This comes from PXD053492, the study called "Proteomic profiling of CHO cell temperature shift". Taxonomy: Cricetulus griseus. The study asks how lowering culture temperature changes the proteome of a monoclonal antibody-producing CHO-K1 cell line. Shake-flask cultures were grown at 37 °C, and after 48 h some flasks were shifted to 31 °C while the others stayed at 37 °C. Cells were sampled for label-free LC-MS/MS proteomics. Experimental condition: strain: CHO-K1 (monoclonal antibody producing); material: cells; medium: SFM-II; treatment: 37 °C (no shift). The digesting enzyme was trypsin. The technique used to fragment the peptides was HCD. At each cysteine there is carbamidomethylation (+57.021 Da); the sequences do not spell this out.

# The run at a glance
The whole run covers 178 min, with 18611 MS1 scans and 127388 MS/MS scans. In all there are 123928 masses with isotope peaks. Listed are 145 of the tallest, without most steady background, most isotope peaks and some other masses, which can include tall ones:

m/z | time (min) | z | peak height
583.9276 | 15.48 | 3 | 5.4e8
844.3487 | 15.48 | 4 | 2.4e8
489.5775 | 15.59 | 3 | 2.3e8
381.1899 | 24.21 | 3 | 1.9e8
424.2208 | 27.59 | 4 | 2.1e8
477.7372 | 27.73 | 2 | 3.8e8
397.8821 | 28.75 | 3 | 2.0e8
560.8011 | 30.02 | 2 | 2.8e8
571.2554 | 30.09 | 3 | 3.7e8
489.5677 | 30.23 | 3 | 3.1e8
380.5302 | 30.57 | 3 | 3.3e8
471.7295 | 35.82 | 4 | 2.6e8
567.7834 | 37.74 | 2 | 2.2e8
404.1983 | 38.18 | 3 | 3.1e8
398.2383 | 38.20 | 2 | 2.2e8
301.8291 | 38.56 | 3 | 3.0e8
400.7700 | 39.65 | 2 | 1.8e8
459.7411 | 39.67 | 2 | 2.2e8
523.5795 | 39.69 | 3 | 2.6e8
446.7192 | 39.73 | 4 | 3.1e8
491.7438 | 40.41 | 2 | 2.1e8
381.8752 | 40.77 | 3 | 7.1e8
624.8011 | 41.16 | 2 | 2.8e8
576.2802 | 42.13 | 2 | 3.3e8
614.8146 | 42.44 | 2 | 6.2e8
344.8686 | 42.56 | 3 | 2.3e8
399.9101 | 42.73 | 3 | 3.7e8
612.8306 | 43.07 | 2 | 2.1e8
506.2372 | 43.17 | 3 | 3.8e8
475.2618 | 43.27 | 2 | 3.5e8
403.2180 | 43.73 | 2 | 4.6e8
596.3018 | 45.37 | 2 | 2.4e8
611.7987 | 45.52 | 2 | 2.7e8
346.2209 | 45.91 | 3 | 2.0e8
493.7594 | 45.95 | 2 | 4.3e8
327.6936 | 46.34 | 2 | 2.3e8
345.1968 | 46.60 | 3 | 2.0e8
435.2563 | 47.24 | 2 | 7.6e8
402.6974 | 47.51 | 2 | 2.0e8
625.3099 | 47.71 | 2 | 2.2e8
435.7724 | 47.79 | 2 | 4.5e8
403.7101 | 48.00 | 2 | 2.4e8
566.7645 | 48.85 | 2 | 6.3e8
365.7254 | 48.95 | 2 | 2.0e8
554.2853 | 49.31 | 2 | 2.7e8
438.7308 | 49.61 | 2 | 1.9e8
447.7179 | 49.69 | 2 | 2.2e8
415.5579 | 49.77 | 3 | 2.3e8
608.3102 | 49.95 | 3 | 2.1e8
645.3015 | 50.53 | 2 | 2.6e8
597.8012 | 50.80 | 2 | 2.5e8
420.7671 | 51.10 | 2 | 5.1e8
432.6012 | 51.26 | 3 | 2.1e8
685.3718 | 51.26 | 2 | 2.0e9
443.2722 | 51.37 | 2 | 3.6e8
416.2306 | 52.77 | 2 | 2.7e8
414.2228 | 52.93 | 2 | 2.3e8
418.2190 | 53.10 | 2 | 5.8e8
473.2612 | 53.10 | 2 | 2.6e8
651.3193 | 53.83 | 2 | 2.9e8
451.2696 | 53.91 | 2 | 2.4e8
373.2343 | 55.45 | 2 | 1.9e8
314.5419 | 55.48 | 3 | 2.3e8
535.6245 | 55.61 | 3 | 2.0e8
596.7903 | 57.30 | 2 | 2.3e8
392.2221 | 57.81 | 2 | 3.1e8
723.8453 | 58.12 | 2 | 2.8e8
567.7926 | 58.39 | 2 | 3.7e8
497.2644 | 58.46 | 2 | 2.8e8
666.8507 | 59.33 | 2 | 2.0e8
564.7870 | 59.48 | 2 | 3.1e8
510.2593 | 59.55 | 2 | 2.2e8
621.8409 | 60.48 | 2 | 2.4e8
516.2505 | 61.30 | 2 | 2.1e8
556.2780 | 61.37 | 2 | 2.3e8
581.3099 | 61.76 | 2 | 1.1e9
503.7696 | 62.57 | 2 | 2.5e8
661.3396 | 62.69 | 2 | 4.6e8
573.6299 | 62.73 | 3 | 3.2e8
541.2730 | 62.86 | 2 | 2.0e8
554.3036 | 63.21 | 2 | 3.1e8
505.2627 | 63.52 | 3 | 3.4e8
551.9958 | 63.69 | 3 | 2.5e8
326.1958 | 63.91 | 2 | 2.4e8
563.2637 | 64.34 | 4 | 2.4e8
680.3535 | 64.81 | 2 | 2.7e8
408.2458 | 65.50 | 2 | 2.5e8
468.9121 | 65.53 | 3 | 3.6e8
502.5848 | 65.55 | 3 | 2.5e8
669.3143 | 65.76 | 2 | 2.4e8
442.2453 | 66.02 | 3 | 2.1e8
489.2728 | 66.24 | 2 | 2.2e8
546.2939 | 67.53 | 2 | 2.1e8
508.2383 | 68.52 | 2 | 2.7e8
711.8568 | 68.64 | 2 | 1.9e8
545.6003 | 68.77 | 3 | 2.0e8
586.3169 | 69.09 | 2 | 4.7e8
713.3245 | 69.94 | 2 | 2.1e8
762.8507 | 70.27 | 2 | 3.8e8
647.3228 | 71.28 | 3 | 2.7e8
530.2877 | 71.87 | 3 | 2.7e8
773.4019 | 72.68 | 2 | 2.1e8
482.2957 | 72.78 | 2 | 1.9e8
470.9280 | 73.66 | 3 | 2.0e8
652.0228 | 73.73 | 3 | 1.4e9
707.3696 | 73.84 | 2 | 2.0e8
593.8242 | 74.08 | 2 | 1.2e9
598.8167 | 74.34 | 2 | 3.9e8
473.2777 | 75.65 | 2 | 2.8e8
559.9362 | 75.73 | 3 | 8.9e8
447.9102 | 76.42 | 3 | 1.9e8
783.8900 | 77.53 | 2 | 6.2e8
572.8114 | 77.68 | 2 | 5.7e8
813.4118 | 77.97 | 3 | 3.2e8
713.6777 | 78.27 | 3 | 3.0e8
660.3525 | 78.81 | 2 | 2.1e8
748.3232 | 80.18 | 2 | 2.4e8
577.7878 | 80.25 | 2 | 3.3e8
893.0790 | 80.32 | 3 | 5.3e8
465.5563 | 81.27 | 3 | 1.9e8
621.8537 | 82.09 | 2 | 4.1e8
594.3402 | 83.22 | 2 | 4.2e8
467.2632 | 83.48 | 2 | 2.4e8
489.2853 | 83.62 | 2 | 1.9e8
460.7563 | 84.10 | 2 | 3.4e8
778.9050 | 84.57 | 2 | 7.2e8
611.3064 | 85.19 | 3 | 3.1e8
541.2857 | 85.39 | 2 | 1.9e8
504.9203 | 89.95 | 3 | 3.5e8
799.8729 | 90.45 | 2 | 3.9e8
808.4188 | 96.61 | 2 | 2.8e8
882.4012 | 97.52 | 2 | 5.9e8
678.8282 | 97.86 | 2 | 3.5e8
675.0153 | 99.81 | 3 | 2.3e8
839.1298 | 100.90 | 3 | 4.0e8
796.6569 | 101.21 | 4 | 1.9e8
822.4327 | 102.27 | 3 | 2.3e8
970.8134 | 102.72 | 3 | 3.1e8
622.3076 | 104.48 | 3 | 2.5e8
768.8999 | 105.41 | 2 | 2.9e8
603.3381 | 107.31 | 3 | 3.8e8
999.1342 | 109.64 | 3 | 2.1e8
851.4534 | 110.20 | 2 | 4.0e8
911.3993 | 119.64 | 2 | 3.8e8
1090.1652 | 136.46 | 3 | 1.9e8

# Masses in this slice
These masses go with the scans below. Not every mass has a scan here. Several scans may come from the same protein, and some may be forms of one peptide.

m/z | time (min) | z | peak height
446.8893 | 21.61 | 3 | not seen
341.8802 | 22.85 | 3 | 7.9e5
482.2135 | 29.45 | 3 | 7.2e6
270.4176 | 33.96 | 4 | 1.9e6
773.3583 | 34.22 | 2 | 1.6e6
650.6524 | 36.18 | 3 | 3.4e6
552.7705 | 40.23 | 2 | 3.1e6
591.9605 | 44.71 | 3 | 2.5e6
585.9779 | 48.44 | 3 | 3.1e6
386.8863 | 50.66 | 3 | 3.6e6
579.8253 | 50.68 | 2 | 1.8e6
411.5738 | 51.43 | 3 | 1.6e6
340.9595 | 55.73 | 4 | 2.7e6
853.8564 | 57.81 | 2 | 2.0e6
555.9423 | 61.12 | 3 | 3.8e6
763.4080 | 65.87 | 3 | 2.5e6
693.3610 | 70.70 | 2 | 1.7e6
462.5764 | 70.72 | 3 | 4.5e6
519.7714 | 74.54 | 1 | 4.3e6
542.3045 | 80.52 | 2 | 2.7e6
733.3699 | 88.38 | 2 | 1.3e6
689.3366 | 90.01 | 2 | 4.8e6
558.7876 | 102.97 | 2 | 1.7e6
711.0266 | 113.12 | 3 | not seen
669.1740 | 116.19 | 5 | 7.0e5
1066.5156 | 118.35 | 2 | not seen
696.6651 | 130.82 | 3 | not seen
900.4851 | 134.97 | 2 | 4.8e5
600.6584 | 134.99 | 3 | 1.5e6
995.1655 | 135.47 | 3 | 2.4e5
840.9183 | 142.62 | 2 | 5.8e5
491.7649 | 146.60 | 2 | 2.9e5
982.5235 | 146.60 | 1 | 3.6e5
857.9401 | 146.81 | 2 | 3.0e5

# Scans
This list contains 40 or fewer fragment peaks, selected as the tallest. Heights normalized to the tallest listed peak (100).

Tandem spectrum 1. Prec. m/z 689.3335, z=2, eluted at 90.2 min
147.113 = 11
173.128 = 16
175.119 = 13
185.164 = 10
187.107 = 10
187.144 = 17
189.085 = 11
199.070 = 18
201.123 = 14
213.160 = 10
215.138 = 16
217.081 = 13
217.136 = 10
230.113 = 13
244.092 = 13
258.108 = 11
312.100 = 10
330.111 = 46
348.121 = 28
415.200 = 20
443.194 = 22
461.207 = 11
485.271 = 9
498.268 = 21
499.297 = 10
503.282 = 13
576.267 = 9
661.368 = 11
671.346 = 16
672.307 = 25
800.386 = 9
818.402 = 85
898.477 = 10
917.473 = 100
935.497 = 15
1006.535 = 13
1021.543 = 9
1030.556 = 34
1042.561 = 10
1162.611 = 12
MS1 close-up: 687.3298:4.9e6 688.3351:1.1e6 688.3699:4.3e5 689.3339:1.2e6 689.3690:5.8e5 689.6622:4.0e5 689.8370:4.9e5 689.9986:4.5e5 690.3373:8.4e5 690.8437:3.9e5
Top candidate: ESMLVEWEQVK, probability 90%
From: Nuclear pore complex protein Nup93 (Nup93, A0A8C2MRW7)
Identified fragments:
ion	m/z
y1	147.113
internal LV-CO	185.164
a2	189.085
b2-H2O	199.070
internal LV	213.160
b2	217.081
internal EQ-CO	230.113
internal EQ	258.108
b3-H2O	330.111
b3	348.121
internal VEW	415.200
b4-H2O	443.194
b4	461.207
y4-H2O	485.271
y4	503.282
y5-H2O	671.346
y6-H2O	800.386
y6	818.402
y7	917.473
y8	1030.556

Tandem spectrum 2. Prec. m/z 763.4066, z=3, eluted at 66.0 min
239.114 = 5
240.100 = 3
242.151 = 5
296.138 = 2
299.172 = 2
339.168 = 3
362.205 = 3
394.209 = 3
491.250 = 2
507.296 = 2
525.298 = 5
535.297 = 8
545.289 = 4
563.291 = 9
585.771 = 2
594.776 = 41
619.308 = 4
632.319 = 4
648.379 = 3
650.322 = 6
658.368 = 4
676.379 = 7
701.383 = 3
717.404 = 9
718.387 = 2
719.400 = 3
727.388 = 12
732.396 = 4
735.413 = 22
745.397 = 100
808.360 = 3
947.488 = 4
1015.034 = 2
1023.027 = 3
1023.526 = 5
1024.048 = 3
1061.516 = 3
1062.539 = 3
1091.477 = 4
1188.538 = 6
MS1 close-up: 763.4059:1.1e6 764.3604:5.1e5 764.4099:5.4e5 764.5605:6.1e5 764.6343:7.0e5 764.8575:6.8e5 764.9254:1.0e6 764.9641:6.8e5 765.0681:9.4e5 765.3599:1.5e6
Top candidate: LQGIIKDTLNENSQLQESQK selected as M+2, probability 85%
From: Melanoma inhibitory activity protein 2 (LOC100768570, A0A9J7JU02)
Identified fragments:
ion	m/z
b2	242.151
b3	299.172
y3	362.205
y4	491.250
y5	619.308
y6	732.396
y8	947.488
y18++	1023.027
y18++ isotope	1023.526
y9	1061.516

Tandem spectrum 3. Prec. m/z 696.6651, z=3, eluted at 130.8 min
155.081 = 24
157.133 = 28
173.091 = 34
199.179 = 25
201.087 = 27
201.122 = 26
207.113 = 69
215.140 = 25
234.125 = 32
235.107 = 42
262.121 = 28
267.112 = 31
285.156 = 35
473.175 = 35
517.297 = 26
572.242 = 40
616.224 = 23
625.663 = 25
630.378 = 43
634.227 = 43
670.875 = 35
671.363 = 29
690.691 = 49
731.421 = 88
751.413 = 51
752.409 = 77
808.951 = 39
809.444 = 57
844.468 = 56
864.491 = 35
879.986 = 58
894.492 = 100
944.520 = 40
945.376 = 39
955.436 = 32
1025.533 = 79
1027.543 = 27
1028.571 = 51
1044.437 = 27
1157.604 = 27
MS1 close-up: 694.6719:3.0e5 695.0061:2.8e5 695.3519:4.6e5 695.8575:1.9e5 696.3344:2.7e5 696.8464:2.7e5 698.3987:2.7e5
Top candidate: QSSESDIESVMYTIEAVAK selected as M+1, probability 90%
From: HMG box transcription factor BBX (Bbx, A0A9J7JPA7)
Identified fragments:
ion	m/z
y2-NH3	201.122
y5	517.297
b6-H2O	616.224
y6	630.378
b6	634.227
y7	731.421
y8	894.492
b9-H2O	945.376
y9	1025.533
b10-H2O	1044.437

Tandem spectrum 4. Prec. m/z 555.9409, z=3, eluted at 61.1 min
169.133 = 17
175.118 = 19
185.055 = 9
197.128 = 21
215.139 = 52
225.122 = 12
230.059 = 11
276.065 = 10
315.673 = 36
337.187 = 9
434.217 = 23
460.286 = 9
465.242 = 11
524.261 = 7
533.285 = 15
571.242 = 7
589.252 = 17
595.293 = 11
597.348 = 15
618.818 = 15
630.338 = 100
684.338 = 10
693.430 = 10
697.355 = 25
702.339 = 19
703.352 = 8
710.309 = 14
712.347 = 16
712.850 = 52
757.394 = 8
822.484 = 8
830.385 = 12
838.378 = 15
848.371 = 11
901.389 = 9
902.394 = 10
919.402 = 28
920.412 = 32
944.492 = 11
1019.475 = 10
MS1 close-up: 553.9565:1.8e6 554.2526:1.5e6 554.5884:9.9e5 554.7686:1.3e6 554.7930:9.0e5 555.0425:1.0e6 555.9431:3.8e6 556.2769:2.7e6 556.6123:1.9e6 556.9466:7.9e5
Top candidate: ELGMGPHGSAVPVQMR, probability 90%
From: Proteasome subunit beta (Psmb1, A0A8C2LRC0)
Identified fragments:
ion	m/z
internal VP-CO	169.133
y1	175.118
internal VP	197.128
a2	215.139
b2-H2O	225.122
y5++	315.673
y3	434.217
y4	533.285
y5	630.338
y14++	712.347
b9-H2O	848.371
b10-H2O	919.402
b10-H2O isotope	920.412
y9	944.492

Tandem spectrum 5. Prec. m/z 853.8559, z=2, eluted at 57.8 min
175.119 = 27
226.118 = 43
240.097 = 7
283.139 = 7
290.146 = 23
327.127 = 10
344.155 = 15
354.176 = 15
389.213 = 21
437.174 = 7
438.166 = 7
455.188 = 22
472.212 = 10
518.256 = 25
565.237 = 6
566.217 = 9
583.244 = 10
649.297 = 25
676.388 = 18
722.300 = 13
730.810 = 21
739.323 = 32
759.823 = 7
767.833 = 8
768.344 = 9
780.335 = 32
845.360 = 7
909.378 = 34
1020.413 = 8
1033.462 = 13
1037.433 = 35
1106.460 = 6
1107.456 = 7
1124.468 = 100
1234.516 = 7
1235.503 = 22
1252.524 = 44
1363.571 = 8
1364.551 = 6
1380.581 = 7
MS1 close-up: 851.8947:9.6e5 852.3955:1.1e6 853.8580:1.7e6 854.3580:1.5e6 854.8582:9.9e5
Top candidate: DGGPQQSQEMMEVDR, probability 99%
From: Protein phosphatase 1 regulatory subunit 7 (Ppp1r7, A0A8C2LDW2)
Identified fragments:
ion	m/z
y1	175.119
internal PQ	226.118
internal GPQ	283.139
y2	290.146
b4	327.127
internal QQS	344.155
internal PQQ	354.176
y3	389.213
b5-H2O	437.174
b5-NH3	438.166
b5	455.188
internal QQSQ	472.212
y4	518.256
b6-H2O	565.237
b6-NH3	566.217
b6	583.244
y5	649.297
y12-NH3++	730.810
y12++	739.323
y13++	767.833
y6	780.335
y7	909.378
y8-NH3	1020.413
y8	1037.433
y9-H2O	1106.460
y9-H2O isotope	1107.456
y9	1124.468
y10-H2O	1234.516
y10-NH3	1235.503
y10	1252.524
y11-NH3	1363.571
y11	1380.581

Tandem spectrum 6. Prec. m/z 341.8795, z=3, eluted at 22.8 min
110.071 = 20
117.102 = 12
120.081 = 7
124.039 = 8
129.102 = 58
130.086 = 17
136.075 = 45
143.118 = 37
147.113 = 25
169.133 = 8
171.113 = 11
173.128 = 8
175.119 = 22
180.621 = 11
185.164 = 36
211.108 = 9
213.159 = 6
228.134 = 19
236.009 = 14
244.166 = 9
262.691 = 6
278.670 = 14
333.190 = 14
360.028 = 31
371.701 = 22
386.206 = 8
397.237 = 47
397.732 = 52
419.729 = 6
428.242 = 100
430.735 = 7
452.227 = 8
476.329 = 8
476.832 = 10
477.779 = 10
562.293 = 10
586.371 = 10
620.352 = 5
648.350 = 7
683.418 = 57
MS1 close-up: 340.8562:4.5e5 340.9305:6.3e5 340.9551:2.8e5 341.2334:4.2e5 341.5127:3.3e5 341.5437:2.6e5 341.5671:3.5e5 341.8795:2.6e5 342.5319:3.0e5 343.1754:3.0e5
Top candidate: GGILDVKPPK, probability 50%; else IVQPSRPVK, probability 25%
From: HMG box transcription factor BBX (Bbx, A0A9J7JPA7), if the peptide is right
Identified fragments (top candidate):
ion	m/z
y1-H2O	129.102
y1-NH3	130.086
y1	147.113
y3++	171.113
b3	228.134
y2	244.166

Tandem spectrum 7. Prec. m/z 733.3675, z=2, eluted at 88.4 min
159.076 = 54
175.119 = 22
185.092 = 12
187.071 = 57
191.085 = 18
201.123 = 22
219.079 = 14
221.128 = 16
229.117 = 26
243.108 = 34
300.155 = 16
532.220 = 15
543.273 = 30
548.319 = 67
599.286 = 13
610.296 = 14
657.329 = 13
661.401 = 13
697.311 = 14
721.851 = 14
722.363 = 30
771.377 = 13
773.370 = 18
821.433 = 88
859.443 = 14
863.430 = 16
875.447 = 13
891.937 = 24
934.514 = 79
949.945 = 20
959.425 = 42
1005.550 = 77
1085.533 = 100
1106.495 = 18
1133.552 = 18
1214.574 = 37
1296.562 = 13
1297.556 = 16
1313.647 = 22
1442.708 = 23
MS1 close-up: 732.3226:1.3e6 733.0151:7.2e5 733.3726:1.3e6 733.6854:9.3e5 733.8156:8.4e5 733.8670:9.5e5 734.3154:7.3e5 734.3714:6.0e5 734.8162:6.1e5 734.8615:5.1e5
Top candidate: SMNQAICIPLYR, probability 99%
From: Anaphase-promoting complex subunit 4 (Anapc4, A0A061IP22)
Identified fragments:
ion	m/z
y1	175.119
a2	191.085
b2	219.079
b5	532.220
y4	548.319
y5	661.401
y6	821.433
y7	934.514
y8	1005.550
Probably co-isolated: DALDGPSVEVEPEHTFEGLR/3 at m/z 733.02, with b2 187.071, b3 300.155, y7 859.443, y9 1085.533, y10 1214.574, y11 1313.647

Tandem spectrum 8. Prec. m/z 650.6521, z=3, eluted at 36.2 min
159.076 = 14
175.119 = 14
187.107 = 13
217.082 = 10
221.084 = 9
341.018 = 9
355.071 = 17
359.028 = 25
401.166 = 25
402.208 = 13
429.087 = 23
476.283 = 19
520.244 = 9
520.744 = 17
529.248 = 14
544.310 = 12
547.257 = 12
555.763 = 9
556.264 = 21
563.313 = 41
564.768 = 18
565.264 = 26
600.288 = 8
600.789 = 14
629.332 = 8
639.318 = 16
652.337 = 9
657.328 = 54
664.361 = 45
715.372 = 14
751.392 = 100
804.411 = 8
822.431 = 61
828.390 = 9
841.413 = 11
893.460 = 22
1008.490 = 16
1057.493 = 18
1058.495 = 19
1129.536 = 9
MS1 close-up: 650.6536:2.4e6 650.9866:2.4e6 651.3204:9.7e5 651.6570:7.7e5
Top candidate: GTSRPGTPSTDAASTSSTLR, probability 99%
From: Transcription initiation factor IIF subunit alpha (Gtf2f1, G3HCK7)
Identified fragments:
ion	m/z
b2	159.076
y1	175.119
internal TD	217.082
internal PSTD	401.166
b4	402.208
y4	476.283
b11-H2O++	520.244
b11++	529.248
b12-H2O++	555.763
y5	563.313
b12++	564.768
b13++	600.288
a7	629.332
b7-H2O	639.318
b7	657.328
y6	664.361
y7	751.392
y8-H2O	804.411
y8	822.431
b9	841.413
y9	893.460
y10	1008.490
b11	1057.493
b11 isotope	1058.495

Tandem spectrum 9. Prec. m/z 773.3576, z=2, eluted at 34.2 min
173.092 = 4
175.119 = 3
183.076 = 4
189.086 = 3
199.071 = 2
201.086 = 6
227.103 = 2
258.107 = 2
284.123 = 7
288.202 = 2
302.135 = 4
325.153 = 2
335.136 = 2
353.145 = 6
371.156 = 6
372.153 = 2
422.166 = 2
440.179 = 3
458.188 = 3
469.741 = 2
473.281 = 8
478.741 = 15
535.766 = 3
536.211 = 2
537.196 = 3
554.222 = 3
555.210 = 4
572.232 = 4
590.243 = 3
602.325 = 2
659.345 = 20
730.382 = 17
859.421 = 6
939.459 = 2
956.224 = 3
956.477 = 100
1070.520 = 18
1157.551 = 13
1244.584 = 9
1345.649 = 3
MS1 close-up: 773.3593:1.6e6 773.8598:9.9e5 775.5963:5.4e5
Top candidate: EATSSNPEAGEGQIR, probability 99%
From: Iron-sulfur cluster assembly 2 homolog, mitochondrial (Isca2, G3I937)
Identified fragments:
ion	m/z
a2	173.092
y1	175.119
b2-H2O	183.076
internal TS	189.086
b2	201.086
internal PE	227.103
internal EAG	258.107
b3-H2O	284.123
y2	288.202
b3	302.135
b4-H2O	371.156
internal GEGQ	372.153
b5-H2O	458.188
y9-H2O++	469.741
y4	473.281
y9++	478.741
y10++	535.766
b6-H2O	572.232
b6	590.243
y5	602.325
y6	659.345
y7	730.382
y8	859.421
y9-NH3	939.459
y9	956.477
y10	1070.520
y11	1157.551
y12	1244.584

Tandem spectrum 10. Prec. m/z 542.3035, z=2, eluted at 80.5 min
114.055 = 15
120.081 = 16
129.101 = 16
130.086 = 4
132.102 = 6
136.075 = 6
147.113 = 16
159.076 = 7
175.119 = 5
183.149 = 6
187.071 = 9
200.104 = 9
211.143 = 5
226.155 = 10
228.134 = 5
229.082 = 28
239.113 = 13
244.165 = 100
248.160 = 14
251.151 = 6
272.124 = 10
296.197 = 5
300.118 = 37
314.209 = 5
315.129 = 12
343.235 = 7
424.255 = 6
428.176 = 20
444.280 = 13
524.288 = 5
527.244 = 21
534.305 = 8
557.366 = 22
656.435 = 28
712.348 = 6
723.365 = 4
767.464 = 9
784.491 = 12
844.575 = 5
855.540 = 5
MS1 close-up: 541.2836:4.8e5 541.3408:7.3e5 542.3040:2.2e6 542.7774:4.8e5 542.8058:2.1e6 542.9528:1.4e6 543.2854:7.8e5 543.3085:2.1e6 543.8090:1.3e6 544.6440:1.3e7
Top candidate: (+42.01)-ADAQVITVPK, probability 99%
From: H/ACA ribonucleoprotein complex subunit DKC1 (Dkc1, G3HV92)
Identified fragments:
ion	m/z
b1	114.055
y1-H2O	129.101
y1-NH3	130.086
y1	147.113
internal DA-CO	159.076
internal DA	187.071
internal AQ	200.104
y2-H2O	226.155
internal QV	228.134
b2	229.082
y2	244.165
a3	272.124
internal VIT-H2O	296.197
b3	300.118
internal VIT	314.209
internal DAQ	315.129
y3	343.235
b4	428.176
y4	444.280
b5	527.244
y5	557.366
y6	656.435
b7-H2O	723.365
y7-NH3	767.464
y7	784.491

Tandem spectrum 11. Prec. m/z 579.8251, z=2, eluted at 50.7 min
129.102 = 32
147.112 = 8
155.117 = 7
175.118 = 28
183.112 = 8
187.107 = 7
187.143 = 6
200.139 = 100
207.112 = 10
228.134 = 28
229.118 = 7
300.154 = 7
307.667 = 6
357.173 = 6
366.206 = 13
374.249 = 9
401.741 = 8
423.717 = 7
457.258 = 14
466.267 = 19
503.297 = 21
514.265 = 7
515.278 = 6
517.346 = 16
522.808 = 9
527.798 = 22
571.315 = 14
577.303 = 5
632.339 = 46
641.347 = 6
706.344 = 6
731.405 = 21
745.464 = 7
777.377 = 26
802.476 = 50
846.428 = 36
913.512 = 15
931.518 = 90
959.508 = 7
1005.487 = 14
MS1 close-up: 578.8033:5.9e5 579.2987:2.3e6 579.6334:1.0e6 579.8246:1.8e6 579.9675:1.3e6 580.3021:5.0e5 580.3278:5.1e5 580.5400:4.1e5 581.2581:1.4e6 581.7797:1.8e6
Top candidate: NIEGIDKLTR, probability 99%
From: Protein phosphatase 1 regulatory subunit 7 (Ppp1r7, A0A8C2LDW2)
Identified fragments:
ion	m/z
y1	175.118
a2	200.139
b2	228.134
internal ID	229.118
internal IEG	300.154
b3	357.173
y7++	401.741
y8-H2O++	457.258
y8++	466.267
y4	517.346
y9++	522.808
precursor-NH3++	571.315
y6	745.464
y7	802.476
y8-H2O	913.512
y8	931.518
Probably co-isolated: FSDKVEAIDVEEAKR/3 at m/z 579.30, with y3 374.249, y5 632.339, b6 706.344, y6 731.405, b7 777.377, y7 846.428, y8 959.508, b9 1005.487

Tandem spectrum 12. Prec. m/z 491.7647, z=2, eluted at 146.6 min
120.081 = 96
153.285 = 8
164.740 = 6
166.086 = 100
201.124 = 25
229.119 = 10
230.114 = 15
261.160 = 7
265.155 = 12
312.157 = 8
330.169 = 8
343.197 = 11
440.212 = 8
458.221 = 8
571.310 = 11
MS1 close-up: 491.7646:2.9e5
Top candidate: DLTQLFVF, probability 99%
From: Dipeptidyl peptidase 2 (Dpp7, G3IN86)
Identified fragments:
ion	m/z
immonium F	120.081
y1	166.086
a2	201.124
b2	229.119
internal TQ	230.114
internal LF	261.160
y2	265.155
b3-H2O	312.157
b3	330.169
internal LTQ	343.197
b4-H2O	440.212
b4	458.221
b5	571.310

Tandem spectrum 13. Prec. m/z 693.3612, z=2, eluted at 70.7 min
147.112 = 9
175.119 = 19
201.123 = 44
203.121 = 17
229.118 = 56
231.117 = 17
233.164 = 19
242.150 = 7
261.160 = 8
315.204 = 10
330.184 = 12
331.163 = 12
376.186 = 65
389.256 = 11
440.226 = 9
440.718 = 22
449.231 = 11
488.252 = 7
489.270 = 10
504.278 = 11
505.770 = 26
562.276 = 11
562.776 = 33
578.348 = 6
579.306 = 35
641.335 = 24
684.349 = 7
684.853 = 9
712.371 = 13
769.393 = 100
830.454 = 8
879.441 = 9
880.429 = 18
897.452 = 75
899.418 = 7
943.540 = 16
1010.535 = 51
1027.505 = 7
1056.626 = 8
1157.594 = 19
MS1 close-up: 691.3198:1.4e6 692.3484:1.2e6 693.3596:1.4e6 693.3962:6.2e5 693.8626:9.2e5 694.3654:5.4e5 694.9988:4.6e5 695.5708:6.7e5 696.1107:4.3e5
Top candidate: DLFLQGAHDTIR, probability 99%
From: Dipeptidyl peptidase 2 (Dpp7, G3IN86)
Identified fragments:
ion	m/z
y1	175.119
a2	201.123
b2	229.118
internal LF-CO	233.164
internal LQ	242.150
internal LF	261.160
b3	376.186
y8-H2O++	440.226
y8-NH3++	440.718
y8++	449.231
b4	489.270
y4	504.278
y9++	505.770
y10++	579.306
y5	641.335
precursor-H2O++	684.349
precursor-NH3++	684.853
y6	712.371
y7	769.393
y8-H2O	879.441
y8-NH3	880.429
y8	897.452
y9	1010.535
y10	1157.594

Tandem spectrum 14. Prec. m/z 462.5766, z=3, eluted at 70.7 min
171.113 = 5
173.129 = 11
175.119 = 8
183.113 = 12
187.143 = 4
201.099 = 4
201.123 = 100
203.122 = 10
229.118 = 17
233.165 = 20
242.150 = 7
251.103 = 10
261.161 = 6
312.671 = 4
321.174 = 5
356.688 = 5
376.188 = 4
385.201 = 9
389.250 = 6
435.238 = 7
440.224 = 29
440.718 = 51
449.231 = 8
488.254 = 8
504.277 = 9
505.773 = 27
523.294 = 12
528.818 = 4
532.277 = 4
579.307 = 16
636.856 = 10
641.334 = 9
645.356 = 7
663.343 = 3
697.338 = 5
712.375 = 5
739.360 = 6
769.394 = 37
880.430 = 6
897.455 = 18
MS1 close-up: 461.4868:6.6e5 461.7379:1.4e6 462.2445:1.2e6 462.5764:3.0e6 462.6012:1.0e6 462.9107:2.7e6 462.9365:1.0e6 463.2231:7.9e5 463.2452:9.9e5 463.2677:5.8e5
The same neutral mass as scan 13, in a different charge state and at about the same time. Shared peaks include that scan's y4, y5, y6, y7, y8, y8++, y9++ and y10++.
Top candidate: DLFLQGAHDTIR, probability 99%
From: Dipeptidyl peptidase 2 (Dpp7, G3IN86)
Identified fragments:
ion	m/z
y1	175.119
a2	201.123
b2	229.118
internal LF-CO	233.165
internal LQ	242.150
internal LF	261.161
y5++	321.174
y6++	356.688
b3	376.188
y7++	385.201
y3	389.250
y8-H2O++	440.224
y8-NH3++	440.718
y8++	449.231
y4	504.277
y9++	505.773
y10++	579.307
y5	641.334
y6	712.375
y7	769.394
y8-NH3	880.430
y8	897.455

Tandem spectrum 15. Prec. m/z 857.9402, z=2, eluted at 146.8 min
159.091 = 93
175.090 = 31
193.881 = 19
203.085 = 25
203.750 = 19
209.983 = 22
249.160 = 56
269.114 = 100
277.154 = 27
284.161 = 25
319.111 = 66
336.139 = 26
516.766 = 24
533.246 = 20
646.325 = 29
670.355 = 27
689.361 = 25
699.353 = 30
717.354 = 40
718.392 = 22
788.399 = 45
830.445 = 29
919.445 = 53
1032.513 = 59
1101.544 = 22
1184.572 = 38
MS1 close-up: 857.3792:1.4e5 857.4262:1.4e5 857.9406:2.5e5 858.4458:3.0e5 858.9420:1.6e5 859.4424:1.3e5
Top candidate: AMTTGAIAAMLSTILYS, probability 99%
From: Proteasome subunit beta (Psmb1, A0A8C2LRC0)
Identified fragments:
ion	m/z
a2	175.090
b2	203.085
internal LY-CO	249.160
y2	269.114
internal LY	277.154
b6	533.246
b7	646.325
b8-H2O	699.353
b8	717.354
b9	788.399
b10	919.445
b11	1032.513
b12-H2O	1101.544

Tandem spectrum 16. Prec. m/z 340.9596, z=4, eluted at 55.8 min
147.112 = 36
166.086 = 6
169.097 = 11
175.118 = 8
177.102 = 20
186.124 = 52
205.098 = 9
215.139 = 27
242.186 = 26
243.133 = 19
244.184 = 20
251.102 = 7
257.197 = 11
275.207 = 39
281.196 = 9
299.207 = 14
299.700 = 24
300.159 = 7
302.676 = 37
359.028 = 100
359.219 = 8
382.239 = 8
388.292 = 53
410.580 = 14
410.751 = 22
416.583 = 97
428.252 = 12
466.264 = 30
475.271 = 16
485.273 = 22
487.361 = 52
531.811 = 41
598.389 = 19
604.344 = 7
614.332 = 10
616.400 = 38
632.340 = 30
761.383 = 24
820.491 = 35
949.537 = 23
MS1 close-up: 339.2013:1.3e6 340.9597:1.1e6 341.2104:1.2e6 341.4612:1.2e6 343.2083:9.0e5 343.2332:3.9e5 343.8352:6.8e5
Top candidate: IGKIEGFEVLKK, probability 99%
From: Protein phosphatase 1 regulatory subunit 7 (Ppp1r7, A0A8C2LDW2)
Identified fragments:
ion	m/z
y1	147.112
internal GF-CO	177.102
internal GK	186.124
internal GF	205.098
internal IE-CO	215.139
internal KI	242.186
internal IE	243.133
y4++	244.184
y2-H2O	257.197
y2	275.207
b3-H2O	281.196
b3	299.207
y5-H2O++	299.700
y6++	382.239
y3	388.292
y7++	410.751
y11+++	416.583
internal GKIE	428.252
y8-H2O++	466.264
y8++	475.271
y4	487.361
y9++	531.811
y5-H2O	598.389
y5	616.400
y7	820.491
y8	949.537

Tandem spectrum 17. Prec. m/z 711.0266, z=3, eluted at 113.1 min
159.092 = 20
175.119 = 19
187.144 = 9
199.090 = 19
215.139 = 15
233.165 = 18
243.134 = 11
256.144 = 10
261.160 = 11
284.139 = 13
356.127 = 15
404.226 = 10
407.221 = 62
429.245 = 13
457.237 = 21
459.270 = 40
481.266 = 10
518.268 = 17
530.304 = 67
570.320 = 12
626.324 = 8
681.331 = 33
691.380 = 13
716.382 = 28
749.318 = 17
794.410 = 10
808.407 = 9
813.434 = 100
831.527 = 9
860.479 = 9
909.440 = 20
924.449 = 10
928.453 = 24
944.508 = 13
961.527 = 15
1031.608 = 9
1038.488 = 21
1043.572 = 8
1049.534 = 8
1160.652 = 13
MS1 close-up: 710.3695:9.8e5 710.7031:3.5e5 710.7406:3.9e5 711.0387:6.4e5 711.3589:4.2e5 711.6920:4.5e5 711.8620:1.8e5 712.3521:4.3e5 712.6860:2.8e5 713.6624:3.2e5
Top candidate: AASNIIFSNGDLDPWAGGGIR, probability 90%
From: Dipeptidyl peptidase 2 (Dpp7, G3IN86)
Identified fragments:
ion	m/z
immonium W	159.092
y1	175.119
internal IF-CO	233.165
internal PW-CO	256.144
internal IF	261.160
internal PW	284.139
y8++	407.221
a5	429.245
b5	457.237
y5	459.270
y6	530.304
b6	570.320
y7	716.382
y8	813.434
y9	928.453

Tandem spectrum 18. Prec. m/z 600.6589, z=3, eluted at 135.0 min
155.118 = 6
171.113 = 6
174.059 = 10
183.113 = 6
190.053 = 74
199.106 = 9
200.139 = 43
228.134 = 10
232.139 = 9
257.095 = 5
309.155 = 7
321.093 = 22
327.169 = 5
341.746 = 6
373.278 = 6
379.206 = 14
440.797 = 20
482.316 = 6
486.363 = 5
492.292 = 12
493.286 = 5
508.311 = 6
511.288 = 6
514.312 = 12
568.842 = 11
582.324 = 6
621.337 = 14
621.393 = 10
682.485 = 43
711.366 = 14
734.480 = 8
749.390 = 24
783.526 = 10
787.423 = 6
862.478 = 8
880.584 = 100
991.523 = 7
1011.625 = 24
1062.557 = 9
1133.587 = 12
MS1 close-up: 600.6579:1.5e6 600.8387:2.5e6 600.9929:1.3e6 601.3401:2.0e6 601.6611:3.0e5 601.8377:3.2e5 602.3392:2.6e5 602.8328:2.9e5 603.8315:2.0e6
Top candidate: NLPAGTLAAELQEIFGR, probability 99%
From: Probable RNA-binding protein 19 (Rbm19, G3GU41)
Identified fragments:
ion	m/z
a2	200.139
b2	228.134
y2	232.139
internal PAGT	327.169
y3	379.206
y4	492.292
internal PAGTLA	511.288
y5	621.337
y6	749.390
y7	862.478
y8	991.523
y9	1062.557
y10	1133.587

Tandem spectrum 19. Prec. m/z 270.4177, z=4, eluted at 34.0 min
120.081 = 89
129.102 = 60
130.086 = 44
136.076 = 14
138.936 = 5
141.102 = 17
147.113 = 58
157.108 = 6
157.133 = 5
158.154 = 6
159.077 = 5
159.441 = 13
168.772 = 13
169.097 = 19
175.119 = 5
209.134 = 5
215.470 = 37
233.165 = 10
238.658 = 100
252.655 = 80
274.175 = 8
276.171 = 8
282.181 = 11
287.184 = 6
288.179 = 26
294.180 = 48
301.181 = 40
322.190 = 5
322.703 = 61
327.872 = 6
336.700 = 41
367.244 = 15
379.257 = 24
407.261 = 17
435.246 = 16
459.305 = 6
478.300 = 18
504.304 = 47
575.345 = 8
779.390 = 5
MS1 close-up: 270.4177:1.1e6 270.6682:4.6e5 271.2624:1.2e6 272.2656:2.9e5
Top candidate: PLRHPALFK, probability 99%
From: Transitional endoplasmic reticulum ATPase (Vcp, A0A8C2N386)
Identified fragments:
ion	m/z
immonium F	120.081
y1-H2O	129.102
y1-NH3	130.086
internal PA-CO	141.102
y1	147.113
b4+++	168.772
internal PA	169.097
b3-H2O++	175.119
b4++	252.655
y2-H2O	276.171
internal PAL	282.181
y5++	288.179
y2	294.180
b5++	301.181
y8+++	327.872
b6++	336.700
b3	367.244
y3	407.261
y4	478.300
b4	504.304

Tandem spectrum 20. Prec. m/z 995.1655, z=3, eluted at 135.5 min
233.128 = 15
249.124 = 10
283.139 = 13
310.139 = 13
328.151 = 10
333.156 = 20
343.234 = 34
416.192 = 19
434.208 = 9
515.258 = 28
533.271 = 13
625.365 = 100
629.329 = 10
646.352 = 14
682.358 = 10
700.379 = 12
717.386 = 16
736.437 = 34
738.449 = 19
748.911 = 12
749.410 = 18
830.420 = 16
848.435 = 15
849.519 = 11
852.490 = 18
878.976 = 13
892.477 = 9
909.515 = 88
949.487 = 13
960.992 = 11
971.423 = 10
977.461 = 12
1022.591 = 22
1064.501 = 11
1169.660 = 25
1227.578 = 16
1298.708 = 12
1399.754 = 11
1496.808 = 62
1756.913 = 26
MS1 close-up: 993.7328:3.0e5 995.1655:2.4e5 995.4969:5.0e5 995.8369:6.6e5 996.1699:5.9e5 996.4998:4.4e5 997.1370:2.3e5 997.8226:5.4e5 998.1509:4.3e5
Top candidate: NAFTVLAMTDYPYPTEFLGNLPANPVK, probability 99%
From: Dipeptidyl peptidase 2 (Dpp7, G3IN86)
Identified fragments:
ion	m/z
internal FT	249.124
internal PAN	283.139
internal PTE-H2O	310.139
internal PTE	328.151
b3	333.156
y3	343.234
b4-H2O	416.192
b4	434.208
b5-H2O	515.258
b5	533.271
y6	625.365
b6-NH3	629.329
b6	646.352
y13++	700.379
b7	717.386
y7	738.449
y14++	748.911
y14++ isotope	749.410
b8-H2O	830.420
b8	848.435
y8	852.490
y16++	878.976
y9-NH3	892.477
y9	909.515
b9	949.487
y10	1022.591
b10	1064.501
y11	1169.660
b11	1227.578
y12	1298.708
y13	1399.754
y14	1496.808
y16	1756.913

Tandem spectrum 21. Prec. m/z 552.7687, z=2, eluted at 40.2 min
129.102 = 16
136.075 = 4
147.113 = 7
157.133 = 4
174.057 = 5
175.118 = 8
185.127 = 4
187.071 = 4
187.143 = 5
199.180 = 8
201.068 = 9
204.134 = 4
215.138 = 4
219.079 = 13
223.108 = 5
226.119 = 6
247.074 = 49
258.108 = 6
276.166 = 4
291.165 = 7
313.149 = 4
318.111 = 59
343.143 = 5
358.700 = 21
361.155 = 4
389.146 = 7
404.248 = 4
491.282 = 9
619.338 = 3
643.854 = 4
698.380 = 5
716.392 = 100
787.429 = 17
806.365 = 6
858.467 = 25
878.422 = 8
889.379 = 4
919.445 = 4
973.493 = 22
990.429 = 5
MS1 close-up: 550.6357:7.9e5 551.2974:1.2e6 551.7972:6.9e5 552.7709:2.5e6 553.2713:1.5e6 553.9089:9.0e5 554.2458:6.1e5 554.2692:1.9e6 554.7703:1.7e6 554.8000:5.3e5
Top candidate: MDAAPQSLSGK, probability 99%
From: Transcription initiation factor IIF subunit alpha (Gtf2f1, G3HCK7)
Identified fragments:
ion	m/z
y1-H2O	129.102
y1	147.113
internal DA	187.071
y2	204.134
a2	219.079
internal PQ	226.119
b2	247.074
internal DAA	258.108
y3	291.165
internal PQS	313.149
b3	318.111
y7++	358.700
a4	361.155
b4	389.146
y4	404.248
y5	491.282
y6	619.338
y7-H2O	698.380
y7	716.392
y8	787.429
y9	858.467
y10	973.493

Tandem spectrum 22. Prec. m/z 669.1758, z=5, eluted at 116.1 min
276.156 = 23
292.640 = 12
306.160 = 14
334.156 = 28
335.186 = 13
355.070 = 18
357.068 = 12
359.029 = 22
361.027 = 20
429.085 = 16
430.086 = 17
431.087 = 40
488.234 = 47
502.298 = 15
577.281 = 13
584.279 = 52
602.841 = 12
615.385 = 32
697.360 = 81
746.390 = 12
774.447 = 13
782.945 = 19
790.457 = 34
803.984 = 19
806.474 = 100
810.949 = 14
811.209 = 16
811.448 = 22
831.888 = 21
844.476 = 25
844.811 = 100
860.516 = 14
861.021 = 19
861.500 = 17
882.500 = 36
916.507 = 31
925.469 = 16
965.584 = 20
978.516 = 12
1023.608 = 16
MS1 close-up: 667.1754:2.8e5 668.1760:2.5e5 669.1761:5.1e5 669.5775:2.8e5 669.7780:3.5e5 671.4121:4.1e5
Top candidate: TNRPDIIDPAILRPGRLDQLIYIPLPDEK, probability 90%
From: Transitional endoplasmic reticulum ATPase (Vcp, A0A8C2N386)
Identified fragments:
ion	m/z
y2	276.156
b5++	292.640
y4	488.234
b5	584.279
b6	697.360
y21+++	806.474
y7	811.448
b22+++	844.476
y22+++	844.811
y23+++	882.500
b8	925.469

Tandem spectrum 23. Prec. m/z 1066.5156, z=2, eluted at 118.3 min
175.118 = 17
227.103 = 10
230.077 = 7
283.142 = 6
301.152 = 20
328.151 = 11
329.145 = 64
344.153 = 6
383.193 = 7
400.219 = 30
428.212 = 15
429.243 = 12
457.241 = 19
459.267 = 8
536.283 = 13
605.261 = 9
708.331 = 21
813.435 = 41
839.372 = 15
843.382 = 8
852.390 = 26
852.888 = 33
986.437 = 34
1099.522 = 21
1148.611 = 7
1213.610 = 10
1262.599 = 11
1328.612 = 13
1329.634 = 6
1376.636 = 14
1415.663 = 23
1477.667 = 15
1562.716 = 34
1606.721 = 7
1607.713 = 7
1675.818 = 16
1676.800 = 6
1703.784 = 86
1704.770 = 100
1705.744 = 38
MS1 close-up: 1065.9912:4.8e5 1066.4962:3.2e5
Against scan 17, this peptide measures about 0.96 Da heavier. The peaks in common include scan 17's b5, y1, y5 and y8.
Top candidate: AASNIIFSN(+0.98)GDLDPWAGGGIR, probability 90%
From: Dipeptidyl peptidase 2 (Dpp7, G3IN86)
Identified fragments:
ion	m/z
y1	175.118
b4	344.153
a5	429.243
b5	457.241
y5	459.267
y14++	708.331
y8	813.435
y12	1213.610
y13	1328.612
y14	1415.663
y15	1562.716
y16	1675.818

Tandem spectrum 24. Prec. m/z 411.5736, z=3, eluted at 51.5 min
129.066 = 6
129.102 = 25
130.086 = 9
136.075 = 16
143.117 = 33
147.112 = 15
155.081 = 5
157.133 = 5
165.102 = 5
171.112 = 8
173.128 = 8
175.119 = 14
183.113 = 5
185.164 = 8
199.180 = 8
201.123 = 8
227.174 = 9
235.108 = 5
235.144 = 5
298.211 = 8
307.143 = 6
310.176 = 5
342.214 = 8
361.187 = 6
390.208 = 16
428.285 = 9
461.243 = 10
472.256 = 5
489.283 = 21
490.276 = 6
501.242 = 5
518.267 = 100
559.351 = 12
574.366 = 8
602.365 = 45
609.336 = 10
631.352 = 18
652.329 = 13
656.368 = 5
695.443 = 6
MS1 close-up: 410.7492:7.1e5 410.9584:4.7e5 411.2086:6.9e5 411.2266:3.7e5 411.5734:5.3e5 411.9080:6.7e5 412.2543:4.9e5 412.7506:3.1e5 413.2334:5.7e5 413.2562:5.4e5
Top candidate: KNVFIIGATNR, probability 99%
From: Transitional endoplasmic reticulum ATPase (Vcp, A0A8C2N386)
Identified fragments:
ion	m/z
internal GA	129.066
internal IG-CO	143.117
internal IG	171.112
y1	175.119
internal II-CO	199.180
internal II	227.174
b3	342.214
internal NVF	361.187
y3	390.208
y4	461.243
b4-NH3	472.256
b4	489.283
y5-NH3	501.242
y5	518.267
a5	574.366
b5	602.365
y6	631.352

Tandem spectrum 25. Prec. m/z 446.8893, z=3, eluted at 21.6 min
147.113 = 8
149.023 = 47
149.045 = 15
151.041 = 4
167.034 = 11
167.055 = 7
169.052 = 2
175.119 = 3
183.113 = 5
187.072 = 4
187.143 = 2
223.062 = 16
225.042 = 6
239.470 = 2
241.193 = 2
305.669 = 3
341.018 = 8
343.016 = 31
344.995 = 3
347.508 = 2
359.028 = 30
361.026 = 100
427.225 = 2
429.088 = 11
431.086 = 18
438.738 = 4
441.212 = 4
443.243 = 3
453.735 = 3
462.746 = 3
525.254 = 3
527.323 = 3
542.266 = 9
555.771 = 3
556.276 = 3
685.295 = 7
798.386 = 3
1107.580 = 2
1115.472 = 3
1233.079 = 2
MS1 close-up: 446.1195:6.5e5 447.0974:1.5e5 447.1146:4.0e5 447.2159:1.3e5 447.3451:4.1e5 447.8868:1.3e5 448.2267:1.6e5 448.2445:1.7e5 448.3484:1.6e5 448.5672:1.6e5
Top candidate: no confident match

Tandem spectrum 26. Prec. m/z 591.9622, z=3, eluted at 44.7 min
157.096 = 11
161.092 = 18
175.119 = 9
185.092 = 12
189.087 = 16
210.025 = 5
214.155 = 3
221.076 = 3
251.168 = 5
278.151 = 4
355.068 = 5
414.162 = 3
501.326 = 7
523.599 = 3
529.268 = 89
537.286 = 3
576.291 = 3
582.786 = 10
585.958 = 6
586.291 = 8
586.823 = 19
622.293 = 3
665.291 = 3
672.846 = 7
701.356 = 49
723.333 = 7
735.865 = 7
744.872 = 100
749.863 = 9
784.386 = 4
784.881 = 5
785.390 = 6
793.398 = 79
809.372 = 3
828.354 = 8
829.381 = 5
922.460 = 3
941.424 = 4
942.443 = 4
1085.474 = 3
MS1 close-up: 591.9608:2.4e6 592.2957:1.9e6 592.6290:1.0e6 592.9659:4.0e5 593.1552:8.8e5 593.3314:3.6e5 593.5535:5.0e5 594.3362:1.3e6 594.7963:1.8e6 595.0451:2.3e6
Top candidate: STPSGGDVQVTEDAVRR, probability 99%
From: Transcription initiation factor IIF subunit alpha (Gtf2f1, G3HCK7)
Identified fragments:
ion	m/z
internal PS-CO	157.096
a2	161.092
y1	175.119
internal PS	185.092
b2	189.087
y4++	251.168
internal PSGGD	414.162
y4	501.326
y15+++	529.268
y9++	537.286
precursor-H2O+++	585.958
precursor-NH3+++	586.291
y10++	586.823
y12++	672.846
y13++	701.356
y14-H2O++	735.865
y14++	744.872
y15-H2O++	784.386
y15-NH3++	784.881
y15-NH3++ isotope	785.390
y15++	793.398

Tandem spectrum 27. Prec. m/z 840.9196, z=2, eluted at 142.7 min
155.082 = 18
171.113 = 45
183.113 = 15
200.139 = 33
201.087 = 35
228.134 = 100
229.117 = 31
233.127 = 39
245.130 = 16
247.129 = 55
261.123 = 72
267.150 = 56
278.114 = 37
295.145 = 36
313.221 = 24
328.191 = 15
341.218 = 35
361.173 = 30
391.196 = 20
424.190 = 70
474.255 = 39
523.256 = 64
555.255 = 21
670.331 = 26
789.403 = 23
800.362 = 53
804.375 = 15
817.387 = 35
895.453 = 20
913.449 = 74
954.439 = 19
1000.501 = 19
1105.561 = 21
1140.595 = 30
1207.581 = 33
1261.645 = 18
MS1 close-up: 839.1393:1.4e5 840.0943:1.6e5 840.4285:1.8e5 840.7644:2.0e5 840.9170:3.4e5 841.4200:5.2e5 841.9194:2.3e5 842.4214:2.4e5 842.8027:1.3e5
Top candidate: FFPYYVYNIIGGLD, probability 90%
From: Proteasome subunit beta (Psmb1, A0A8C2LRC0)
Identified fragments:
ion	m/z
internal IGG	228.134
y2-H2O	229.117
y2	247.129
a2	267.150
b2	295.145
internal NII	341.218
y4	361.173
internal YNI	391.196
y5	474.255
internal PYYV	523.256
b4	555.255
internal PYYVYN	800.362
b6	817.387
b9	1207.581

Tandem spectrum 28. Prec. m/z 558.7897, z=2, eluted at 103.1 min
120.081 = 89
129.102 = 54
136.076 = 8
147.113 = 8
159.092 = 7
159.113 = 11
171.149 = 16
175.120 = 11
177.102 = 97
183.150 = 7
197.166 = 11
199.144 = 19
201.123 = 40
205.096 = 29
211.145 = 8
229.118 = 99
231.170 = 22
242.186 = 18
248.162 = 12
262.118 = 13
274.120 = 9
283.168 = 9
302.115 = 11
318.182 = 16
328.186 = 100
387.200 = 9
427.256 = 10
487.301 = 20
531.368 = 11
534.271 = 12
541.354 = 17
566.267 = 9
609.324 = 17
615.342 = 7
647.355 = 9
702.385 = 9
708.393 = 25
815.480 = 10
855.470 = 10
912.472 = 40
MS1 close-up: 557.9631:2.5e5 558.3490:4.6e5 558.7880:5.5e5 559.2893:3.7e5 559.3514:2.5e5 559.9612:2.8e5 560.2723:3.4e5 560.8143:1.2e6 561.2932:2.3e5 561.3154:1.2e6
Top candidate: GFGFVDFVTK, probability 99%
From: Probable RNA-binding protein 19 (Rbm19, G3GU41)
Identified fragments:
ion	m/z
immonium F	120.081
y1-H2O	129.102
y1	147.113
a2	177.102
b2	205.096
y2	248.162
b3	262.118
y5	609.324
y6	708.393
y7	855.470
y8	912.472

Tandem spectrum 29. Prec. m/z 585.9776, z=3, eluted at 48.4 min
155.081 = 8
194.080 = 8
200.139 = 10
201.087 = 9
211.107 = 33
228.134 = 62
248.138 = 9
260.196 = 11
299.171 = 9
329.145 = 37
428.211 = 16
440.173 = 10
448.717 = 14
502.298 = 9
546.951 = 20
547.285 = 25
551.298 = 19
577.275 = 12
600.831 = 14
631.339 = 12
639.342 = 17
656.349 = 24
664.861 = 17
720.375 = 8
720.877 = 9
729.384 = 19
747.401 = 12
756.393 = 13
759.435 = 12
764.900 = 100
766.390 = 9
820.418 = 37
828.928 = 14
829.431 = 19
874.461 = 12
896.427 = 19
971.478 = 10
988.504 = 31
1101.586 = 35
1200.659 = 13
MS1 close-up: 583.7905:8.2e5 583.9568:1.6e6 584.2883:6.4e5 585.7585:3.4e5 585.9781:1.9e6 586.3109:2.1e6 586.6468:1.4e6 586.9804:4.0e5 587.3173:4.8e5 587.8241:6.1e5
Top candidate: VQAEQVLNDKENQIK, probability 99%
From: Melanoma inhibitory activity protein 2 (LOC100768570, A0A9J7JU02)
Identified fragments:
ion	m/z
a2	200.139
internal AE	201.087
b2-NH3	211.107
b2	228.134
y2	260.196
b3	299.171
internal QAE	329.145
b4	428.211
y4	502.298
y9++	551.298
y10++	600.831
y5	631.339
y11-NH3++	656.349
y11++	664.861
y12-H2O++	720.375
y12-H2O++ isotope	720.877
y12++	729.384
y13-NH3++	756.393
y6	759.435
y13++	764.900
y14-NH3++	820.418
y14++	828.928
y14++ isotope	829.431
y7	874.461
y8-NH3	971.478
y8	988.504
y9	1101.586
y10	1200.659

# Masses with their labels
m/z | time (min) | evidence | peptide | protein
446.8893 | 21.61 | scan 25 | unknown | -
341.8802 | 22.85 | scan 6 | GGILDVKPPK (only a guess) | Bbx, if the peptide is right
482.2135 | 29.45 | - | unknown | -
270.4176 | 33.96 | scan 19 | PLRHPALFK | Vcp
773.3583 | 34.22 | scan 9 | EATSSNPEAGEGQIR | Isca2
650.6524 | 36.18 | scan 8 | GTSRPGTPSTDAASTSSTLR | Gtf2f1
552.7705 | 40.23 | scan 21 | MDAAPQSLSGK | Gtf2f1
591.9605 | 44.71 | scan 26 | STPSGGDVQVTEDAVRR | Gtf2f1
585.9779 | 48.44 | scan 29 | VQAEQVLNDKENQIK | Melanoma inhibitory activity protein 2 (A0A9J7JU02)
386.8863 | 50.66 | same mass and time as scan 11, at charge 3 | NIEGIDKLTR | Ppp1r7
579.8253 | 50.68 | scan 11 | NIEGIDKLTR | Ppp1r7
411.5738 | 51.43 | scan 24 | KNVFIIGATNR | Vcp
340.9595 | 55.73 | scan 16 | IGKIEGFEVLKK | Ppp1r7
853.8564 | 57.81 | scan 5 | DGGPQQSQEMMEVDR | Ppp1r7
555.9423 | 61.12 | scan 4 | ELGMGPHGSAVPVQMR | Psmb1
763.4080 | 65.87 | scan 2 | LQGIIKDTLNENSQLQESQK selected as M+2 | Melanoma inhibitory activity protein 2 (A0A9J7JU02)
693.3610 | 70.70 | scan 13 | DLFLQGAHDTIR | Dpp7
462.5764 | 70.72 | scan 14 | DLFLQGAHDTIR | Dpp7
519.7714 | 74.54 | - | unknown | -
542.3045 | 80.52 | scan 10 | (+42.01)-ADAQVITVPK | Dkc1
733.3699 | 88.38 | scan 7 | SMNQAICIPLYR | Anapc4
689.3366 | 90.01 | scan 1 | ESMLVEWEQVK | Nup93
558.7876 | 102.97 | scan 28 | GFGFVDFVTK | Rbm19
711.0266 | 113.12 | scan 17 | AASNIIFSNGDLDPWAGGGIR | Dpp7
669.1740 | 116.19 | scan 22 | TNRPDIIDPAILRPGRLDQLIYIPLPDEK | Vcp
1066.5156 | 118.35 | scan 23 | AASNIIFSN(+0.98)GDLDPWAGGGIR | Dpp7
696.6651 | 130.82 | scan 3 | QSSESDIESVMYTIEAVAK selected as M+1 | Bbx
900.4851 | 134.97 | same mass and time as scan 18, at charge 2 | NLPAGTLAAELQEIFGR | Rbm19
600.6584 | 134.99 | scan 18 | NLPAGTLAAELQEIFGR | Rbm19
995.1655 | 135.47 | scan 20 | NAFTVLAMTDYPYPTEFLGNLPANPVK | Dpp7
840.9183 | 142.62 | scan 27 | FFPYYVYNIIGGLD | Psmb1
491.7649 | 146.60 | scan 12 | DLTQLFVF | Dpp7
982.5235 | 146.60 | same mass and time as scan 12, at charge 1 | DLTQLFVF | Dpp7
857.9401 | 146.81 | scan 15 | AMTTGAIAAMLSTILYS | Psmb1

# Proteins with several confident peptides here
- Scans 2 and 29: 2 peptides of Melanoma inhibitory activity protein 2 (LOC100768570, A0A9J7JU02). These scans cover residues 812-831 and 859-873 of its 1371 residues.
- Scans 4, 15 and 27: 3 peptides of Proteasome subunit beta (Psmb1, A0A8C2LRC0). These scans cover residues 13-28, 109-125 and 128-141 of its 240 residues.
- Scans 5, 11 and 16: 3 peptides of Protein phosphatase 1 regulatory subunit 7 (Ppp1r7, A0A8C2LDW2). These scans cover residues 6-20, 89-100 and 157-166 of its 361 residues.
- Scans 8, 21 and 26: 3 peptides of Transcription initiation factor IIF subunit alpha (Gtf2f1, G3HCK7). These scans cover residues 383-402 and 425-452 of its 508 residues.
- Scans 12, 13, 14, 17, 20 and 23: 4 peptides of Dipeptidyl peptidase 2 (Dpp7, G3IN86). These scans cover residues 239-250, 264-271, 274-300 and 416-436 of its 506 residues.
- Scans 18 and 28: 2 peptides of Probable RNA-binding protein 19 (Rbm19, G3GU41). These scans cover residues 590-606 and 868-877 of its 954 residues.
- Scans 19, 22 and 24: 3 peptides of Transitional endoplasmic reticulum ATPase (Vcp, A0A8C2N386). These scans cover residues 223-231 and 615-651 of its 806 residues.